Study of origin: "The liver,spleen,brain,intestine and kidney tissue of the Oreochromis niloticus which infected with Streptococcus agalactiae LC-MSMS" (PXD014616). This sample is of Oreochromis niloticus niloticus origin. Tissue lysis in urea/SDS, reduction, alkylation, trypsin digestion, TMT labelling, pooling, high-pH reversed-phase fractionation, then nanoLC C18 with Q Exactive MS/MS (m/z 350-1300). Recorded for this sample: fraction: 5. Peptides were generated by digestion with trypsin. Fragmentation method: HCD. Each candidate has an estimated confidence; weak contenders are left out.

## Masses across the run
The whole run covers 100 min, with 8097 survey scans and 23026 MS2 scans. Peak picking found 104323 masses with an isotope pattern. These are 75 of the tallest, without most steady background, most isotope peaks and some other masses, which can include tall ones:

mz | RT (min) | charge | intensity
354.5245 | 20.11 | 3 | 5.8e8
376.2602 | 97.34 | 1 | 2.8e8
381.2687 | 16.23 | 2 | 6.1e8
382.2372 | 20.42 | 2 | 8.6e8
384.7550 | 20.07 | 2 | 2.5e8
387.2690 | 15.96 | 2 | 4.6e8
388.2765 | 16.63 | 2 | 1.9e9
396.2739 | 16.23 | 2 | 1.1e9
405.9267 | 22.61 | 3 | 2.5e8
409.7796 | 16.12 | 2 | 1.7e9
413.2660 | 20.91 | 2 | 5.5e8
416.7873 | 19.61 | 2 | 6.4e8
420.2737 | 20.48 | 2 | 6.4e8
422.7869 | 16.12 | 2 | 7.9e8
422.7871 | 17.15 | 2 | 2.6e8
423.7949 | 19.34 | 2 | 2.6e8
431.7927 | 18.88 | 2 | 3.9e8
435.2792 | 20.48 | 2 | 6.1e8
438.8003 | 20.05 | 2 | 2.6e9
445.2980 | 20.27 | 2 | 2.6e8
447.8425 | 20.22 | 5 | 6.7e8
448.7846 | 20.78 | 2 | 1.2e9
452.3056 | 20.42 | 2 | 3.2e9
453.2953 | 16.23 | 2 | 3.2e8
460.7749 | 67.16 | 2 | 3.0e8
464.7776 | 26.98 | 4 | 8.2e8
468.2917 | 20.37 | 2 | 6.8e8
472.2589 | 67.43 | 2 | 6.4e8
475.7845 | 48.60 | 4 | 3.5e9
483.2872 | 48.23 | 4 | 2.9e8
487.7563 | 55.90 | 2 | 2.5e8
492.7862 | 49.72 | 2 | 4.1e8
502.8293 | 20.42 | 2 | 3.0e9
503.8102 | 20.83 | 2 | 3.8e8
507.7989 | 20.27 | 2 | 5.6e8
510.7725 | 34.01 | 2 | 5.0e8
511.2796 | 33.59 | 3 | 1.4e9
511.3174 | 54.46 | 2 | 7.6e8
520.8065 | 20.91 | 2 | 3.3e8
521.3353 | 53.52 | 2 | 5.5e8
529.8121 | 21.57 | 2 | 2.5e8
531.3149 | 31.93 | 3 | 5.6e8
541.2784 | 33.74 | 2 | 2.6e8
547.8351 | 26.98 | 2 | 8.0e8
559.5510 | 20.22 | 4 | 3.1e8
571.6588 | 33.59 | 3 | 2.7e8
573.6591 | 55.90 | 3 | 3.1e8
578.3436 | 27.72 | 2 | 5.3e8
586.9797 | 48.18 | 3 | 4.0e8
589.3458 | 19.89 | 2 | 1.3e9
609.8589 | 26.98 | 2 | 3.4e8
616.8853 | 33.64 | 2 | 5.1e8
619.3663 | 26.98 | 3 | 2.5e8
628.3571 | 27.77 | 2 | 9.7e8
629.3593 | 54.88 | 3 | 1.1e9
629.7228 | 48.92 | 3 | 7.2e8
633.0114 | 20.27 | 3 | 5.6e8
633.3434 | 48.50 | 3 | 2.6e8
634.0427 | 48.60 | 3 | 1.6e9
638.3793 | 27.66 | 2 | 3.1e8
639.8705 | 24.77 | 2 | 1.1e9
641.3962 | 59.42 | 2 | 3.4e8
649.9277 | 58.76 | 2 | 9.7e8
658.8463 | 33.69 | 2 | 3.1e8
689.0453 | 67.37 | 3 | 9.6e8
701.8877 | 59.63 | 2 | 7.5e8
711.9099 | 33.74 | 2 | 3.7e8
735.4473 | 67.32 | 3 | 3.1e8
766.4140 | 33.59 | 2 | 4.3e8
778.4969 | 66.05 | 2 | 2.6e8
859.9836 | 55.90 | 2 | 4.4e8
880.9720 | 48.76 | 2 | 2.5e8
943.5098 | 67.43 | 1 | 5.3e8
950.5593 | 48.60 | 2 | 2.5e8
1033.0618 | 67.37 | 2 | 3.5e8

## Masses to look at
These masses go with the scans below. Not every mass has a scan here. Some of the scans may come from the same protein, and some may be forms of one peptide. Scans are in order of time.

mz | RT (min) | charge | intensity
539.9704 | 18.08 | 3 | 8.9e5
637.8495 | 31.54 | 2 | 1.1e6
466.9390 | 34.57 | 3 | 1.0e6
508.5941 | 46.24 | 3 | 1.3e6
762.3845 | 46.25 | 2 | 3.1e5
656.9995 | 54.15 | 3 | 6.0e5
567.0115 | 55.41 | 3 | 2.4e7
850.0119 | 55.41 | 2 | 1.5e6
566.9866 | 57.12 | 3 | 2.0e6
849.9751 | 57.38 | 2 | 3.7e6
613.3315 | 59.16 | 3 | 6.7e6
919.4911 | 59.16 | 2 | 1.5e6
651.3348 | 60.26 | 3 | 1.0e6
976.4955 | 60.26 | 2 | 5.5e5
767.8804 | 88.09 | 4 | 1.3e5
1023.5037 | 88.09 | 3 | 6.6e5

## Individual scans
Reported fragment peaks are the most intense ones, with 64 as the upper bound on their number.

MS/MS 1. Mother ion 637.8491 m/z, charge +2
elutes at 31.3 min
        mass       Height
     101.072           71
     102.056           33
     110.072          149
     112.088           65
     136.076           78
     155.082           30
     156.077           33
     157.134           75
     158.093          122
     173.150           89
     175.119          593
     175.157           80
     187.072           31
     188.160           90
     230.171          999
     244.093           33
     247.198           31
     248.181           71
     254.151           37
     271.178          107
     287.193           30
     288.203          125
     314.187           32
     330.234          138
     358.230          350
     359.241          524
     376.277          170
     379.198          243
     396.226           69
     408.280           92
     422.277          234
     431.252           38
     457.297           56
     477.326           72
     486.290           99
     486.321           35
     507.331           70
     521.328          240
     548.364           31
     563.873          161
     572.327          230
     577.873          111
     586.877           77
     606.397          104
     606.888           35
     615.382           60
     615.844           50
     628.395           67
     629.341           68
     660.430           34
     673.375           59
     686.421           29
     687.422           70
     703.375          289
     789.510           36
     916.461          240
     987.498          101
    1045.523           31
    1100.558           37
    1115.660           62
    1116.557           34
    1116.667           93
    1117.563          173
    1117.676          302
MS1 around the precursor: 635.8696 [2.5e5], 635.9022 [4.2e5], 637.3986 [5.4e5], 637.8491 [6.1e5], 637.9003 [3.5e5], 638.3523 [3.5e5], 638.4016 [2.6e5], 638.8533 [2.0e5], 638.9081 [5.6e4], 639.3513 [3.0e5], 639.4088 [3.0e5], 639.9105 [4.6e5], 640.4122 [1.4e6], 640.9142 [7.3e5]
First choice: [+229.1629]-QVDTQDALR, probability 0.99
Protein: Ras-related protein Rab-35 (si:dkey-16l2.16, I3JSM2)
Annotated peaks: {"175.12": "y1 +R", "288.20": "y2 +L", "359.24": "y3 +A", "703.38": "y6 +TQD", "358.23": "b1 +[+229.1629]-Q", "457.30": "b2 +V", "572.33": "b3 +D", "673.38": "b4 +T", "916.46": "b6 +QD", "987.50": "b7 +A", "158.09": "y1-NH3", "271.18": "y2-NH3", "330.23": "a1", "629.34": "precursor-NH3++", "101.07": "Q immonium", "112.09": "R-NH3 immonium", "230.17": "whole tag"}

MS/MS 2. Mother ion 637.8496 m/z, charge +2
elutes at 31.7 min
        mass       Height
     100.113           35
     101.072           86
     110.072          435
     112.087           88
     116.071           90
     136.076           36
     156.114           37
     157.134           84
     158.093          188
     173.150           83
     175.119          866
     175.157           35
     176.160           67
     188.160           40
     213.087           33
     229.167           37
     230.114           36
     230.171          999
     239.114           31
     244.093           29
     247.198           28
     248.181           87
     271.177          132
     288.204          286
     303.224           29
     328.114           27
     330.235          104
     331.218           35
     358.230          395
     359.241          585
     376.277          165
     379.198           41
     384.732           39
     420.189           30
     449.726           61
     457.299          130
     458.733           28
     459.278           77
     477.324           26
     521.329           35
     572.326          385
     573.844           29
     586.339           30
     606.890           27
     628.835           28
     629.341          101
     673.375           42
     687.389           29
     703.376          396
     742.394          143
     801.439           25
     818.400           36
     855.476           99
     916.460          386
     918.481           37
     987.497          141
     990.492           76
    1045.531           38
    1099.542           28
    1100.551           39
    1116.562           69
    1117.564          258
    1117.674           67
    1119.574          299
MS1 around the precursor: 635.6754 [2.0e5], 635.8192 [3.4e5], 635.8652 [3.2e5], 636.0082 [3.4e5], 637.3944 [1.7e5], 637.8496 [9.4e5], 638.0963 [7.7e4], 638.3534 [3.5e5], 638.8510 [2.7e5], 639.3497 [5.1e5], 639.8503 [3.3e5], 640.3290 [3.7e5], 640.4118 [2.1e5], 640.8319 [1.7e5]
Same precursor as scan 1 and at about the same time. The peaks in common include scan 1's b3, b4, b6, b7, y1, y2, y3 and y6.
First choice: [+229.1629]-QVDTQDALR, probability 0.99
Protein: Ras-related protein Rab-35 (si:dkey-16l2.16, I3JSM2)
Annotated peaks: {"175.12": "y1 +R", "288.20": "y2 +L", "359.24": "y3 +A", "703.38": "y6 +TQD", "818.40": "y7 +D", "358.23": "b1 +[+229.1629]-Q", "457.30": "b2 +V", "572.33": "b3 +D", "673.38": "b4 +T", "801.44": "b5 +Q", "916.46": "b6 +D", "987.50": "b7 +A", "158.09": "y1-NH3", "271.18": "y2-NH3", "330.24": "a1", "629.34": "precursor-NH3++", "230.11": "internal TQ", "244.09": "internal QD", "101.07": "Q immonium", "112.09": "R-NH3 immonium", "230.17": "whole tag"}

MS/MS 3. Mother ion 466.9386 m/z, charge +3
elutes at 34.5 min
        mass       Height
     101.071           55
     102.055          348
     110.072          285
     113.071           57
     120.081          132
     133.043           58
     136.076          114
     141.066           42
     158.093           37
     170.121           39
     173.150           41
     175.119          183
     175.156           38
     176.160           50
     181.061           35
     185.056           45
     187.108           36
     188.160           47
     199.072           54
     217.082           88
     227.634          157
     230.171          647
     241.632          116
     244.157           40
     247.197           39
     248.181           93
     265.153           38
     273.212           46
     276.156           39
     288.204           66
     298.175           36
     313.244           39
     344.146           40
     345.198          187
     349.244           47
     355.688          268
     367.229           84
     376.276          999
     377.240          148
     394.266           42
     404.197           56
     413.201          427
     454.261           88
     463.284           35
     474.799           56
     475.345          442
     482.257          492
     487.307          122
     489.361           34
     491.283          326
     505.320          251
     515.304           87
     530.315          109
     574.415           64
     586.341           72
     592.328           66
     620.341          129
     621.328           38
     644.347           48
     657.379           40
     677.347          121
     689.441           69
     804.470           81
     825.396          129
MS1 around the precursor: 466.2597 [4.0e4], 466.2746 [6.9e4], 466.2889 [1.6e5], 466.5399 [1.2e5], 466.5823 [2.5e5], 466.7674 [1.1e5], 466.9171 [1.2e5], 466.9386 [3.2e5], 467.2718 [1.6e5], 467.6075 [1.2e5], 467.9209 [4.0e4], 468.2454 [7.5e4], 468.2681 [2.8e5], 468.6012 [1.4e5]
First choice: [+229.1629]-DHIDDVVK[+229.1629], probability 0.99
Protein: IQ motif containing GTPase activating protein 1 (IQGAP1, A0A669CAF0)
Annotated peaks: {"376.28": "y1 +K[+229.1629]", "475.35": "y2 +V", "574.42": "y3 +V", "689.44": "y4 +D", "804.47": "y5 +D", "345.20": "b1 +[+229.1629]-D", "482.26": "b2 +H", "241.63": "b2++", "298.18": "b3++ +I", "355.69": "b4++ +D", "825.40": "b5 +D", "413.20": "b5++", "404.20": "b5-H2O++", "454.26": "a2", "344.15": "internal IDD", "110.07": "H immonium", "230.17": "whole tag"}

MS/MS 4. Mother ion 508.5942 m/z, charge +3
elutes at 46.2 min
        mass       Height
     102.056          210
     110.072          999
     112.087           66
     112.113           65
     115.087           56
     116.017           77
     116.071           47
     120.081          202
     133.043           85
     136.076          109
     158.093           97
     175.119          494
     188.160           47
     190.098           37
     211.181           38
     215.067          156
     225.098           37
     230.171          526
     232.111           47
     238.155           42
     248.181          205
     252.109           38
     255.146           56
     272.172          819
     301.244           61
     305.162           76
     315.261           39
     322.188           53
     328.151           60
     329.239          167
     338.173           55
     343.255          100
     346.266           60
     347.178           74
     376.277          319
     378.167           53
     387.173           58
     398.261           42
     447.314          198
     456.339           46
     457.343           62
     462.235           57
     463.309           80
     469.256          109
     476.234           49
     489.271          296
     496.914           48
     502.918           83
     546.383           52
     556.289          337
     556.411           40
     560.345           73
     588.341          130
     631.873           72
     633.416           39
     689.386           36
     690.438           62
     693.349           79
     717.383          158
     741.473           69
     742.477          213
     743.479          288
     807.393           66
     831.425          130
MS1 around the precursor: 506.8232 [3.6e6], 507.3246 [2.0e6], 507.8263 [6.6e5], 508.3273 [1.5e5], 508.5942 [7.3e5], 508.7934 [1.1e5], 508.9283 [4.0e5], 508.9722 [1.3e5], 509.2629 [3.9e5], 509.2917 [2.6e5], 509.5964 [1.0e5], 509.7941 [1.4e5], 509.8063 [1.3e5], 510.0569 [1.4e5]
First choice: [+229.1629]-VC[+57.0215]VENHSFFR, probability 0.99
Protein: Erythrocyte membrane protein band 4.1 like 2 (EPB41L2, A0A669DN95)
Annotated peaks: {"175.12": "y1 +R", "322.19": "y2 +F", "469.26": "y3 +F", "556.29": "y4 +S", "693.35": "y5 +H", "347.18": "y5++", "807.39": "y6 +N", "329.24": "b1 +[+229.1629]-V", "489.27": "b2 +C[+57.0215]", "588.34": "b3 +V", "717.38": "b4 +E", "831.43": "b5 +N", "158.09": "y1-NH3", "305.16": "y2-NH3", "338.17": "y5-H2O++", "476.23": "b6-NH3++", "301.24": "a1", "560.35": "a3", "689.39": "a4", "502.92": "precursor-NH3+++", "225.10": "internal HS", "252.11": "internal NH", "102.06": "E immonium", "110.07": "H immonium", "112.09": "R-NH3 immonium", "120.08": "F immonium", "133.04": "C(cam) immonium", "230.17": "whole tag"}

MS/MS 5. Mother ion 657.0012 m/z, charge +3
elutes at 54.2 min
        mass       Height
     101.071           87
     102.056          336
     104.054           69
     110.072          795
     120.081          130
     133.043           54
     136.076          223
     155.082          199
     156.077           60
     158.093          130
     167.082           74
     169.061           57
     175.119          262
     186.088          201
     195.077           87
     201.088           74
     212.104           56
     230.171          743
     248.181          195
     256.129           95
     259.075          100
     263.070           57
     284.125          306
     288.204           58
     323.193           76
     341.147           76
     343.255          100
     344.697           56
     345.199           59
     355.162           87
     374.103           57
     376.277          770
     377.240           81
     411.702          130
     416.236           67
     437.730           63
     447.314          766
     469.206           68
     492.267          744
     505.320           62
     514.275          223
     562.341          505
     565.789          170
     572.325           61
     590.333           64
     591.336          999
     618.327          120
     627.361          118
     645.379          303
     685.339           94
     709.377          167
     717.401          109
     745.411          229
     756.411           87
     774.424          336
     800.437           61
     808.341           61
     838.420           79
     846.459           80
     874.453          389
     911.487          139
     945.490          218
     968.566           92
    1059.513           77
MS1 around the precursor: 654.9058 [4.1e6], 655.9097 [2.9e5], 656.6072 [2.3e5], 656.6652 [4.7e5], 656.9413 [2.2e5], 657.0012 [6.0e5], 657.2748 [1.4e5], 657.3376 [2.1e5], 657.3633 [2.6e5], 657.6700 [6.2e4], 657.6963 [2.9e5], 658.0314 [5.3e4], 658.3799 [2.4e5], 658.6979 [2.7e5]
First choice: [+229.1629]-FDVPGEANAEM[+15.9949]DAK[+229.1629] as its M+1 isotope, probability 0.99
Protein: IQ motif containing GTPase activating protein 1 (IQGAP1, A0A669CAF0)
Annotated peaks: {"376.28": "y1 +K[+229.1629]", "447.31": "y2 +A", "562.34": "y3 +D", "709.38": "y4 +M[+15.9949]", "838.42": "y5 +E", "377.24": "b1 +[+229.1629]-F", "492.27": "b2 +D", "591.34": "b3 +V", "745.41": "b5 +PG", "874.45": "b6 +E", "945.49": "b7 +A", "645.38": "y4-CH4SO", "774.42": "y5-CH4SO", "846.46": "a6", "155.08": "internal PG", "158.09": "internal AN-CO", "186.09": "internal AN", "201.09": "internal EA", "263.07": "internal M[+15.9949]D", "284.13": "internal PGE", "355.16": "internal PGEA", "469.21": "internal PGEAN", "102.06": "E immonium", "104.05": "M immonium", "120.08": "F immonium", "230.17": "whole tag"}

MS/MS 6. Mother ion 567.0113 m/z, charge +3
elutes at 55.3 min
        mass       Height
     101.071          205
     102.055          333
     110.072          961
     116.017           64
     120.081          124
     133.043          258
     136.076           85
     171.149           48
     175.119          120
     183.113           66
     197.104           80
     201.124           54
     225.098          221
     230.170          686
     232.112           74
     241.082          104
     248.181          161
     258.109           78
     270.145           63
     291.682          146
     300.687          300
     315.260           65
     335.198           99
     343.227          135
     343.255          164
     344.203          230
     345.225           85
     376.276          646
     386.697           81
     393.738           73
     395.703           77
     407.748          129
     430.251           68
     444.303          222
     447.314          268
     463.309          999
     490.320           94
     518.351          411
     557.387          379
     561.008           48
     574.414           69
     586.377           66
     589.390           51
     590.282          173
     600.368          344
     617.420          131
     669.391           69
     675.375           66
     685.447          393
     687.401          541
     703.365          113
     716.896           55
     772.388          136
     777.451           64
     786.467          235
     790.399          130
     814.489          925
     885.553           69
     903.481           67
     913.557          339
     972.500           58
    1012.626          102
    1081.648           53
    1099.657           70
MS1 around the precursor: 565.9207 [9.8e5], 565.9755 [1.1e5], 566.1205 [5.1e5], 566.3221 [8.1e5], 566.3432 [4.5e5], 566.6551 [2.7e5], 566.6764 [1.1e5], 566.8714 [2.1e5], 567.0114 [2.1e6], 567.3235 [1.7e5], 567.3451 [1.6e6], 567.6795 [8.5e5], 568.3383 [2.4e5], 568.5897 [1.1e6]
First choice: [+229.1629]-ITLQEVVSHSK[+229.1629], probability 0.99
Protein: IQ motif containing GTPase activating protein 1 (IQGAP1, A0A669CAF0)
Annotated peaks: {"376.28": "y1 +K[+229.1629]", "463.31": "y2 +S", "600.37": "y3 +H", "300.69": "y3++", "687.40": "y4 +S", "344.20": "y4++", "786.47": "y5 +V", "393.74": "y5++", "343.26": "b1 +[+229.1629]-I", "444.30": "b2 +T", "557.39": "b3 +L", "685.45": "b4 +Q", "814.49": "b5 +E", "913.56": "b6 +V", "1012.63": "b7 +V", "1099.66": "b8 +S", "291.68": "y3-H2O++", "669.39": "y4-H2O", "335.20": "y4-H2O++", "1081.65": "b8-H2O", "315.26": "a1", "561.01": "precursor-H2O+++", "197.10": "internal SH-CO", "225.10": "internal SH", "258.11": "internal QE", "101.07": "Q immonium", "102.06": "E immonium", "110.07": "H immonium", "230.17": "whole tag"}

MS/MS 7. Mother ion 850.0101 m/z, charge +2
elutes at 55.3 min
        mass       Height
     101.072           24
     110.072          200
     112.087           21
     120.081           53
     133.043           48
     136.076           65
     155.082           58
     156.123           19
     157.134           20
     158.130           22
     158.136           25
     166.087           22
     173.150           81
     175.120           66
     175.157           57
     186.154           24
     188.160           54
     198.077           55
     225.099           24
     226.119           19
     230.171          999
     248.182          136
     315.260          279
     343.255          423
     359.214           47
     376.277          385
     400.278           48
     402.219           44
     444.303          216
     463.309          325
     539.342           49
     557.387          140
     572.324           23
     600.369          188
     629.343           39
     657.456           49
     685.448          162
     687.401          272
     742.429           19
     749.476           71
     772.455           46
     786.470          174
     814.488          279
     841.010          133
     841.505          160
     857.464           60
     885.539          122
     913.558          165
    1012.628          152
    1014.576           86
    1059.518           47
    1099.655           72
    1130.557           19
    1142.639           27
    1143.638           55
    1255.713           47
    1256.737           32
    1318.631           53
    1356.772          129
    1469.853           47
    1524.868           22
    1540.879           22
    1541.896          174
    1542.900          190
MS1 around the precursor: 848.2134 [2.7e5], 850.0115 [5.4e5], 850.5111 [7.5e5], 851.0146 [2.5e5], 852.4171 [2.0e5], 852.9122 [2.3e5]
The same neutral mass as scan 6, in a different charge state and at about the same time. Recurring here: that scan's b6, b7, b8, y1, y2, y3, y4 and y5.
First choice: [+229.1629]-ITLQEVVSHSK[+229.1629], probability 0.99
Protein: IQ motif containing GTPase activating protein 1 (IQGAP1, A0A669CAF0)
Annotated peaks: {"376.28": "y1 +K[+229.1629]", "463.31": "y2 +S", "600.37": "y3 +H", "687.40": "y4 +S", "786.47": "y5 +V", "885.54": "y6 +V", "1014.58": "y7 +E", "1142.64": "y8 +Q", "1255.71": "y9 +L", "1356.77": "y10 +T", "343.26": "b1 +[+229.1629]-I", "444.30": "b2 +T", "557.39": "b3 +L", "685.45": "b4 +Q", "814.49": "b5 +E", "913.56": "b6 +V", "1012.63": "b7 +V", "1099.66": "b8 +S", "315.26": "a1", "657.46": "a4", "841.01": "precursor-H2O++", "841.51": "precursor-NH3++", "225.10": "internal SH", "101.07": "Q immonium", "110.07": "H immonium", "230.17": "whole tag"}

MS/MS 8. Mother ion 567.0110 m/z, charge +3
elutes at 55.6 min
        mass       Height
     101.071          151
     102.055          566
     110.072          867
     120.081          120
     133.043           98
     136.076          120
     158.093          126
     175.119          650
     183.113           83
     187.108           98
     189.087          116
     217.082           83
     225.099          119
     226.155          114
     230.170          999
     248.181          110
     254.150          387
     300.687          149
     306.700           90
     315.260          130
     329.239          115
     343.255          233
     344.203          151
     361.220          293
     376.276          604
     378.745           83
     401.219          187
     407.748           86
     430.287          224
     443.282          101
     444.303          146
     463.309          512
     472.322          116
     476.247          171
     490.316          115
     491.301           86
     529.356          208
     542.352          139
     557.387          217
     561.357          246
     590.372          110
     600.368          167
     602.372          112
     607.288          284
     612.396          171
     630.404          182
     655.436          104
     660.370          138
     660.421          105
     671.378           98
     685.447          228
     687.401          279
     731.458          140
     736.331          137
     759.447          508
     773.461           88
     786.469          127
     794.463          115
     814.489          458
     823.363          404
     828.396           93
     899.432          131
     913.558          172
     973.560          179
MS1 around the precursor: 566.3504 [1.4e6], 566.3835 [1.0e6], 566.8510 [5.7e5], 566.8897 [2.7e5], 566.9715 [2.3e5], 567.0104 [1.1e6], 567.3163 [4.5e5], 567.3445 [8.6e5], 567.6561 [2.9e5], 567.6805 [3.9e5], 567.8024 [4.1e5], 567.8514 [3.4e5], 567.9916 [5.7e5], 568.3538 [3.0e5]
The same precursor as scan 6 and at about the same time. The peaks in common include that scan's b6, y1, y2, y3, y3++, y4, y4++ and y5.
First choice: [+229.1629]-ITLQEVVSHSK[+229.1629], probability 0.99
Protein: IQ motif containing GTPase activating protein 1 (IQGAP1, A0A669CAF0)
Annotated peaks: {"376.28": "y1 +K[+229.1629]", "463.31": "y2 +S", "600.37": "y3 +H", "300.69": "y3++", "687.40": "y4 +S", "344.20": "y4++", "786.47": "y5 +V", "343.26": "b1 +[+229.1629]-I", "444.30": "b2 +T", "557.39": "b3 +L", "685.45": "b4 +Q", "814.49": "b5 +E", "913.56": "b6 +V", "315.26": "a1", "101.07": "Q immonium", "102.06": "E immonium", "110.07": "H immonium", "230.17": "whole tag"}

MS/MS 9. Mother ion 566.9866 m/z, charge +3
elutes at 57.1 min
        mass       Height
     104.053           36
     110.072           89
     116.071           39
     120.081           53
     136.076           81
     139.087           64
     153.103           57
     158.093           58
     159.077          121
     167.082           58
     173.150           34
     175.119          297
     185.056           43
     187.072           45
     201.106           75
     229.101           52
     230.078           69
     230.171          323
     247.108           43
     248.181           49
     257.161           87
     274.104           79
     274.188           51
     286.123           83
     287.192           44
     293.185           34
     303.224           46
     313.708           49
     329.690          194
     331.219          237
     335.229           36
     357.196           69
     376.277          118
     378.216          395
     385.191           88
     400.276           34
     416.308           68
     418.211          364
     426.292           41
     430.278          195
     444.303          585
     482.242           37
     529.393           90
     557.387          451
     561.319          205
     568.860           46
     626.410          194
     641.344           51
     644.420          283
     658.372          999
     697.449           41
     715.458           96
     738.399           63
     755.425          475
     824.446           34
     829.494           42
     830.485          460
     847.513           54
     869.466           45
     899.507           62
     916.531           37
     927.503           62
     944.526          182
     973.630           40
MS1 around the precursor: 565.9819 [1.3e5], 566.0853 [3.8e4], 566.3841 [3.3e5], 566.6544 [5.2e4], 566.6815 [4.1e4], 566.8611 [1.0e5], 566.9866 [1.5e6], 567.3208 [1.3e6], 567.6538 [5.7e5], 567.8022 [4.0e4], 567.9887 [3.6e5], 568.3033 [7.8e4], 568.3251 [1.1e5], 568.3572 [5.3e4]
First choice: [+229.1629]-TLISADNPPMGVVR, probability 0.99
Protein: IQ motif containing GTPase activating protein 1 (IQGAP1, A0A669CAF0)
Annotated peaks: {"175.12": "y1 +R", "274.19": "y2 +V", "430.28": "y4 +GV", "561.32": "y5 +M", "658.37": "y6 +P", "329.69": "y6++", "755.43": "y7 +P", "378.22": "y7++", "869.47": "y8 +N", "331.22": "b1 +[+229.1629]-T", "444.30": "b2 +L", "557.39": "b3 +I", "644.42": "b4 +S", "715.46": "b5 +A", "830.49": "b6 +D", "944.53": "b7 +N", "158.09": "y1-NH3", "257.16": "y2-NH3", "641.34": "y6-NH3", "738.40": "y7-NH3", "426.29": "b2-H2O", "626.41": "b4-H2O", "697.45": "b5-H2O", "927.50": "b7-NH3", "303.22": "a1", "416.31": "a2", "529.39": "a3", "916.53": "a7", "159.08": "internal SA", "187.07": "internal AD", "201.11": "internal PM-CO", "229.10": "internal PM", "230.08": "internal DN", "274.10": "internal SAD", "286.12": "internal PMG", "385.19": "internal PMGV", "482.24": "internal PPMGV", "104.05": "M immonium", "230.17": "whole tag"}

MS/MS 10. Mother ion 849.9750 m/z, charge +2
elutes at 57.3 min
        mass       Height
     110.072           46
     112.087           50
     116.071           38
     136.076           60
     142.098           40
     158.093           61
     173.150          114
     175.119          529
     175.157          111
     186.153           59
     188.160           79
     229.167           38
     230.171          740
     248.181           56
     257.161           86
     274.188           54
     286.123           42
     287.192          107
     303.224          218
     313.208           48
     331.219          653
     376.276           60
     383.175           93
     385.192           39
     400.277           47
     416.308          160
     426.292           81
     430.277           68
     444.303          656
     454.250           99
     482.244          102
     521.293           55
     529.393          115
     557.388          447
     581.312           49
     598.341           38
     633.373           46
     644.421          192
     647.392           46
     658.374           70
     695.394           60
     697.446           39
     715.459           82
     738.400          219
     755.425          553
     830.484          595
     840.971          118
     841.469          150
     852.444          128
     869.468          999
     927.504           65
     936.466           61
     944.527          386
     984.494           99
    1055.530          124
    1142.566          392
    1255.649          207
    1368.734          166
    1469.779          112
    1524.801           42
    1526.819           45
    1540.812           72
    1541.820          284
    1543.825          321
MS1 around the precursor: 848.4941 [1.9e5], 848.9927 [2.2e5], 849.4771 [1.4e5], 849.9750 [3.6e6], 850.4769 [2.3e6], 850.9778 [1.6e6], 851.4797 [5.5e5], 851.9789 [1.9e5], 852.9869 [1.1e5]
Same neutral mass as scan 9, at another charge and at about the same time. The peaks in common include scan 9's b6, b7, y1, y2, y4, y6, y7 and y8.
First choice: [+229.1629]-TLISADNPPMGVVR, probability 0.99
Protein: IQ motif containing GTPase activating protein 1 (IQGAP1, A0A669CAF0)
Annotated peaks: {"175.12": "y1 +R", "274.19": "y2 +V", "430.28": "y4 +GV", "658.37": "y6 +PM", "755.43": "y7 +P", "869.47": "y8 +N", "984.49": "y9 +D", "1055.53": "y10 +A", "1142.57": "y11 +S", "1255.65": "y12 +I", "1368.73": "y13 +L", "331.22": "b1 +[+229.1629]-T", "444.30": "b2 +L", "557.39": "b3 +I", "644.42": "b4 +S", "715.46": "b5 +A", "830.48": "b6 +D", "944.53": "b7 +N", "158.09": "y1-NH3", "257.16": "y2-NH3", "738.40": "y7-NH3", "852.44": "y8-NH3", "426.29": "b2-H2O", "697.45": "b5-H2O", "927.50": "b7-NH3", "303.22": "a1", "416.31": "a2", "529.39": "a3", "840.97": "precursor-H2O++", "841.47": "precursor-NH3++", "286.12": "internal PMG", "383.18": "internal PPMG", "385.19": "internal PMGV", "482.24": "internal PPMGV", "581.31": "internal PPMGVV", "112.09": "R-NH3 immonium", "230.17": "whole tag"}

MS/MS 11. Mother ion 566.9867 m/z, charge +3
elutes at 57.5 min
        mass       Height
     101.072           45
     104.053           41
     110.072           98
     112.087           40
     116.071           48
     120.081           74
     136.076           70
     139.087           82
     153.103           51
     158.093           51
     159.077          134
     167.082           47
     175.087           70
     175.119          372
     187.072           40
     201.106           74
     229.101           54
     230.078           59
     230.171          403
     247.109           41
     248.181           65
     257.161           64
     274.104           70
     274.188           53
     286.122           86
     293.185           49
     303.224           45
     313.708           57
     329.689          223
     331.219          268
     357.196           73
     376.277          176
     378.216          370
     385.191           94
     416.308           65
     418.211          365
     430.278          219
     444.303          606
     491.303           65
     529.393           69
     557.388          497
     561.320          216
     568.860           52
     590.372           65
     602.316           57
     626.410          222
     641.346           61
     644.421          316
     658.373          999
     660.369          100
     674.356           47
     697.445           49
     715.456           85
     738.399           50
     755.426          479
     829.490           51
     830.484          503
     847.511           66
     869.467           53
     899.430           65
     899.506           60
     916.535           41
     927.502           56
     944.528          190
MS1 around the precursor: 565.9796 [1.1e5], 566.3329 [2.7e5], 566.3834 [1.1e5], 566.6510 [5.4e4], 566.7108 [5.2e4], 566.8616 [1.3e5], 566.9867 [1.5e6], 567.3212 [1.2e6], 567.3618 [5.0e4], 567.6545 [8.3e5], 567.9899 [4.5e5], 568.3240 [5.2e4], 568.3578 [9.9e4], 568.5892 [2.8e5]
Same precursor as scan 9 and at about the same time. Recurring here: that scan's y2, y4, y5, y6, y6++, y7, y7++ and y8.
First choice: [+229.1629]-TLISADNPPMGVVR, probability 0.99
Protein: IQ motif containing GTPase activating protein 1 (IQGAP1, A0A669CAF0)
Annotated peaks: {"175.12": "y1 +R", "274.19": "y2 +V", "430.28": "y4 +GV", "561.32": "y5 +M", "658.37": "y6 +P", "329.69": "y6++", "755.43": "y7 +P", "378.22": "y7++", "869.47": "y8 +N", "331.22": "b1 +[+229.1629]-T", "444.30": "b2 +L", "557.39": "b3 +I", "644.42": "b4 +S", "715.46": "b5 +A", "830.48": "b6 +D", "944.53": "b7 +N", "158.09": "y1-NH3", "257.16": "y2-NH3", "641.35": "y6-NH3", "738.40": "y7-NH3", "626.41": "b4-H2O", "697.45": "b5-H2O", "927.50": "b7-NH3", "303.22": "a1", "416.31": "a2", "529.39": "a3", "916.54": "a7", "159.08": "internal SA", "187.07": "internal AD", "201.11": "internal PM-CO", "229.10": "internal PM", "230.08": "internal DN", "274.10": "internal SAD", "286.12": "internal PMG", "385.19": "internal PMGV", "104.05": "M immonium", "112.09": "R-NH3 immonium", "230.17": "whole tag"}

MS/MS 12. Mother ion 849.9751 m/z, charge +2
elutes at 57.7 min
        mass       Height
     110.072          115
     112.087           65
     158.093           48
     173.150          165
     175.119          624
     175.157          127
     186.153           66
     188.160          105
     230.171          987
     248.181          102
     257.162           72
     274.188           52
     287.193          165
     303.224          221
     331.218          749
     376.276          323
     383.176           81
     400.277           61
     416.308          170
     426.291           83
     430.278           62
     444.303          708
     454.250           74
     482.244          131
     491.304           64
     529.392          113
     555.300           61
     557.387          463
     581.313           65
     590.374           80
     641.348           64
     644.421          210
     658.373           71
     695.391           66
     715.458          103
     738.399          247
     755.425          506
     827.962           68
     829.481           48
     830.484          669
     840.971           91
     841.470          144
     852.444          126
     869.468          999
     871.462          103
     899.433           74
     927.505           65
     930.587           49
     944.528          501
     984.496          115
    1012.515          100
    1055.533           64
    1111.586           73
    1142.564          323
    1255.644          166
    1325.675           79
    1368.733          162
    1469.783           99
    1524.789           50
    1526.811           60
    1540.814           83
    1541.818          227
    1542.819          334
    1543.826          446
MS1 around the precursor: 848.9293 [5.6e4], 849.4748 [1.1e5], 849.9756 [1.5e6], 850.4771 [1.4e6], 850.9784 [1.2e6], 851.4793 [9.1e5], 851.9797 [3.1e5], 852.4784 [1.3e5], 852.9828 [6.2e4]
The same precursor as scan 10 and at about the same time. Recurring here: scan 10's y6, y7, y8, y9, y10, y11, y12 and y13.
First choice: [+229.1629]-TLISADNPPMGVVR, probability 0.99
Protein: IQ motif containing GTPase activating protein 1 (IQGAP1, A0A669CAF0)
Annotated peaks: {"175.12": "y1 +R", "274.19": "y2 +V", "430.28": "y4 +GV", "658.37": "y6 +PM", "755.43": "y7 +P", "869.47": "y8 +N", "984.50": "y9 +D", "1055.53": "y10 +A", "1142.56": "y11 +S", "1255.64": "y12 +I", "1368.73": "y13 +L", "331.22": "b1 +[+229.1629]-T", "444.30": "b2 +L", "557.39": "b3 +I", "644.42": "b4 +S", "715.46": "b5 +A", "830.48": "b6 +D", "944.53": "b7 +N", "158.09": "y1-NH3", "257.16": "y2-NH3", "641.35": "y6-NH3", "738.40": "y7-NH3", "852.44": "y8-NH3", "426.29": "b2-H2O", "927.51": "b7-NH3", "303.22": "a1", "416.31": "a2", "529.39": "a3", "840.97": "precursor-H2O++", "841.47": "precursor-NH3++", "383.18": "internal PPMG", "482.24": "internal PPMGV", "581.31": "internal PPMGVV", "112.09": "R-NH3 immonium", "230.17": "whole tag"}

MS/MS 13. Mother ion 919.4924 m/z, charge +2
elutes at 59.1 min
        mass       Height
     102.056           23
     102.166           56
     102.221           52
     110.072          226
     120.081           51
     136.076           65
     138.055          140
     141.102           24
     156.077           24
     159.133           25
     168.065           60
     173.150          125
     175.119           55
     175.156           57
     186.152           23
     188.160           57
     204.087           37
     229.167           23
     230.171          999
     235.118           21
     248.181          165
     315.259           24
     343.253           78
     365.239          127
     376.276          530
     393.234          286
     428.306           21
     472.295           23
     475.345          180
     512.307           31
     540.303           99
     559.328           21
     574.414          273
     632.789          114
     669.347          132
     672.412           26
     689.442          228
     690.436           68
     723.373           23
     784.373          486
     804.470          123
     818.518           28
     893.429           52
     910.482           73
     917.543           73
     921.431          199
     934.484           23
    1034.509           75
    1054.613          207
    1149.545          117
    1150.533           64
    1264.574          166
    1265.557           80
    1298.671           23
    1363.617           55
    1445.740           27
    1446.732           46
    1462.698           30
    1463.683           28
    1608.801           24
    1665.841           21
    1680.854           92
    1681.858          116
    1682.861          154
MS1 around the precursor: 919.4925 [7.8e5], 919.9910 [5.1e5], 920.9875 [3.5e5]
Against scan 3, this peptide measures about 439.18 Da heavier. Recurring here: scan 3's y1, y2, y3, y4 and y5. Shifted by that mass, divided by the ion's charge: scan 3's b1 to 784.37 (b4 here), b2 to 921.43 (b5 here), b5 to 1264.57 (b8 here), b5++ to 632.79 (b8++ here).
First choice: [+229.1629]-YFEDHIDDVVK[+229.1629], probability 0.99
Protein: IQ motif containing GTPase activating protein 1 (IQGAP1, A0A669CAF0)
Annotated peaks: {"376.28": "y1 +K[+229.1629]", "475.35": "y2 +V", "574.41": "y3 +V", "689.44": "y4 +D", "804.47": "y5 +D", "917.54": "y6 +I", "1054.61": "y7 +H", "1298.67": "y9 +ED", "1445.74": "y10 +F", "723.37": "y10++", "393.23": "b1 +[+229.1629]-Y", "540.30": "b2 +F", "669.35": "b3 +E", "784.37": "b4 +D", "921.43": "b5 +H", "1034.51": "b6 +I", "1149.55": "b7 +D", "1264.57": "b8 +D", "632.79": "b8++", "1462.70": "b10 +VV", "672.41": "y4-NH3", "365.24": "a1", "512.31": "a2", "910.48": "precursor-H2O++", "102.06": "E immonium", "110.07": "H immonium", "120.08": "F immonium", "136.08": "Y immonium", "230.17": "whole tag", "1446.73": "y10 M+1"}

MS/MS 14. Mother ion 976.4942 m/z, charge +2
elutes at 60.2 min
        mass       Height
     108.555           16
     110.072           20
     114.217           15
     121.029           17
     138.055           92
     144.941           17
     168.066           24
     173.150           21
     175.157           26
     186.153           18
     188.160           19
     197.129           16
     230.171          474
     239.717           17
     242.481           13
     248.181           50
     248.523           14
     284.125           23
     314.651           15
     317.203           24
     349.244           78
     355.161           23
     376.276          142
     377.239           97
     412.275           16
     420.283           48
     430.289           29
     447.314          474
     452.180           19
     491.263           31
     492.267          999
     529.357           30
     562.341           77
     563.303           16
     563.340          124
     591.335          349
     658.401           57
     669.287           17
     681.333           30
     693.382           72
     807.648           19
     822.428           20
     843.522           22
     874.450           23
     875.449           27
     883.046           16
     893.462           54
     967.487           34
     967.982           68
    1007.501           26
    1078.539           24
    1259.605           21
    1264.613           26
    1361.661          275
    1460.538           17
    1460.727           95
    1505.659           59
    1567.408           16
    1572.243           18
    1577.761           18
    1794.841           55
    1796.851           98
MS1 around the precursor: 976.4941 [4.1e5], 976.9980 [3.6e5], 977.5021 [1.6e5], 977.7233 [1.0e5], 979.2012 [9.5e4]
First choice: [+229.1629]-FDVPGEANAEMDAK[+229.1629], probability 0.99
Protein: IQ motif containing GTPase activating protein 1 (IQGAP1, A0A669CAF0)
Annotated peaks: {"376.28": "y1 +K[+229.1629]", "447.31": "y2 +A", "562.34": "y3 +D", "693.38": "y4 +M", "822.43": "y5 +E", "893.46": "y6 +A", "1007.50": "y7 +N", "1078.54": "y8 +A", "1264.61": "y10 +GE", "1361.66": "y11 +P", "681.33": "y11++", "1460.73": "y12 +V", "377.24": "b1 +[+229.1629]-F", "492.27": "b2 +D", "591.34": "b3 +V", "874.45": "b6 +PGE", "1259.61": "b10", "430.29": "y2-NH3", "875.45": "y6-H2O", "349.24": "a1", "563.34": "a3", "967.49": "precursor-H2O++", "967.98": "precursor-NH3++", "197.13": "internal VP", "284.13": "internal PGE", "355.16": "internal PGEA", "230.17": "whole tag"}

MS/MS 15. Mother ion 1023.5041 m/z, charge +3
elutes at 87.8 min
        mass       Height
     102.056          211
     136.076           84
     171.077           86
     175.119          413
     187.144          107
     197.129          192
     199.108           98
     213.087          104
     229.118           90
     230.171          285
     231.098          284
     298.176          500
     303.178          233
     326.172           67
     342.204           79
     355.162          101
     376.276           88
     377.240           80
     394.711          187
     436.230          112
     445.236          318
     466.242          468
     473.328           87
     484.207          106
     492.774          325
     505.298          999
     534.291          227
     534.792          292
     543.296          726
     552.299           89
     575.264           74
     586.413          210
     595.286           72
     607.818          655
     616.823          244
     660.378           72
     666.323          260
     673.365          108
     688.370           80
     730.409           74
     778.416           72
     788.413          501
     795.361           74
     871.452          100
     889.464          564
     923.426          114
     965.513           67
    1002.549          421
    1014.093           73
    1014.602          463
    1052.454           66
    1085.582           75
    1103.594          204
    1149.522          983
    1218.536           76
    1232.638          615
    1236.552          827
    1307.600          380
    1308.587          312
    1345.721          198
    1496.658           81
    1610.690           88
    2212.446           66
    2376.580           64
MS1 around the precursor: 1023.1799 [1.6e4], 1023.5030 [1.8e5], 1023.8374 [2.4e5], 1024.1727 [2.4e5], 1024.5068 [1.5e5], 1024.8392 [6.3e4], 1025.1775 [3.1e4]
First choice: [+229.1629]-FQPGETLTEILDSTASPEQEAEYQR, probability 0.99
Protein: IQ motif containing GTPase activating protein 1 (IQGAP1, A0A669CAF0)
Annotated peaks: {"175.12": "y1 +R", "303.18": "y2 +Q", "466.24": "y3 +Y", "595.29": "y4 +E", "666.32": "y5 +A", "795.36": "y6 +E", "923.43": "y7 +Q", "1149.52": "y9 +PE", "575.26": "y9++", "1236.55": "y10 +S", "1307.60": "y11 +A", "1610.69": "y14 +DST", "377.24": "b1 +[+229.1629]-F", "505.30": "b2 +Q", "788.41": "b5 +PGE", "889.46": "b6 +T", "1002.55": "b7 +L", "1103.59": "b8 +T", "1232.64": "b9 +E", "1345.72": "b10 +I", "1218.54": "y10-H2O", "871.45": "b6-H2O", "1085.58": "b8-H2O", "213.09": "internal ET-H2O", "229.12": "internal LD", "231.10": "internal ET", "342.20": "internal ILD", "355.16": "internal PEQ", "484.21": "internal PEQE", "102.06": "E immonium", "136.08": "Y immonium", "230.17": "whole tag"}

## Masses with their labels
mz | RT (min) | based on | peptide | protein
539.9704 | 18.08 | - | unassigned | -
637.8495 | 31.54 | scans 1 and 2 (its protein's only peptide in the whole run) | [+229.1629]-QVDTQDALR | si:dkey-16l2.16 (rests on one peptide)
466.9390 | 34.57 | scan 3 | [+229.1629]-DHIDDVVK[+229.1629] | IQGAP1
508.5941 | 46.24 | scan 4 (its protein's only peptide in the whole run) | [+229.1629]-VC[+57.0215]VENHSFFR | EPB41L2 (rests on one peptide)
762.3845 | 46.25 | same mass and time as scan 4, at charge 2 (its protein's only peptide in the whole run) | [+229.1629]-VC[+57.0215]VENHSFFR | EPB41L2 (rests on one peptide)
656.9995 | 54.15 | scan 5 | [+229.1629]-FDVPGEANAEM[+15.9949]DAK[+229.1629] as its M+1 isotope | IQGAP1
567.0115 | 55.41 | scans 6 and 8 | [+229.1629]-ITLQEVVSHSK[+229.1629] | IQGAP1
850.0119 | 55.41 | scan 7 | [+229.1629]-ITLQEVVSHSK[+229.1629] | IQGAP1
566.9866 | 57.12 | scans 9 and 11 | [+229.1629]-TLISADNPPMGVVR | IQGAP1
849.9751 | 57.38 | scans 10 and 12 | [+229.1629]-TLISADNPPMGVVR | IQGAP1
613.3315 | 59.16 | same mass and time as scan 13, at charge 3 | [+229.1629]-YFEDHIDDVVK[+229.1629] | IQGAP1
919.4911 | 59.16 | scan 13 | [+229.1629]-YFEDHIDDVVK[+229.1629] | IQGAP1
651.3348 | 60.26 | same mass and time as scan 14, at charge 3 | [+229.1629]-FDVPGEANAEMDAK[+229.1629] | IQGAP1
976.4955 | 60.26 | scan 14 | [+229.1629]-FDVPGEANAEMDAK[+229.1629] | IQGAP1
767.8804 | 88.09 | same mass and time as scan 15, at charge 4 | [+229.1629]-FQPGETLTEILDSTASPEQEAEYQR | IQGAP1
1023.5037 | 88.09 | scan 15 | [+229.1629]-FQPGETLTEILDSTASPEQEAEYQR | IQGAP1

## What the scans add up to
- Scans 3, 5, 6, 7, 8, 9, 10, 11, 12, 13, 14 and 15: 6 peptides of IQ motif containing GTPase activating protein 1 (IQGAP1, A0A669CAF0). These scans cover residues 796-806, 822-835, 890-900, 1328-1341 and 1357-1381 of its 1606 residues.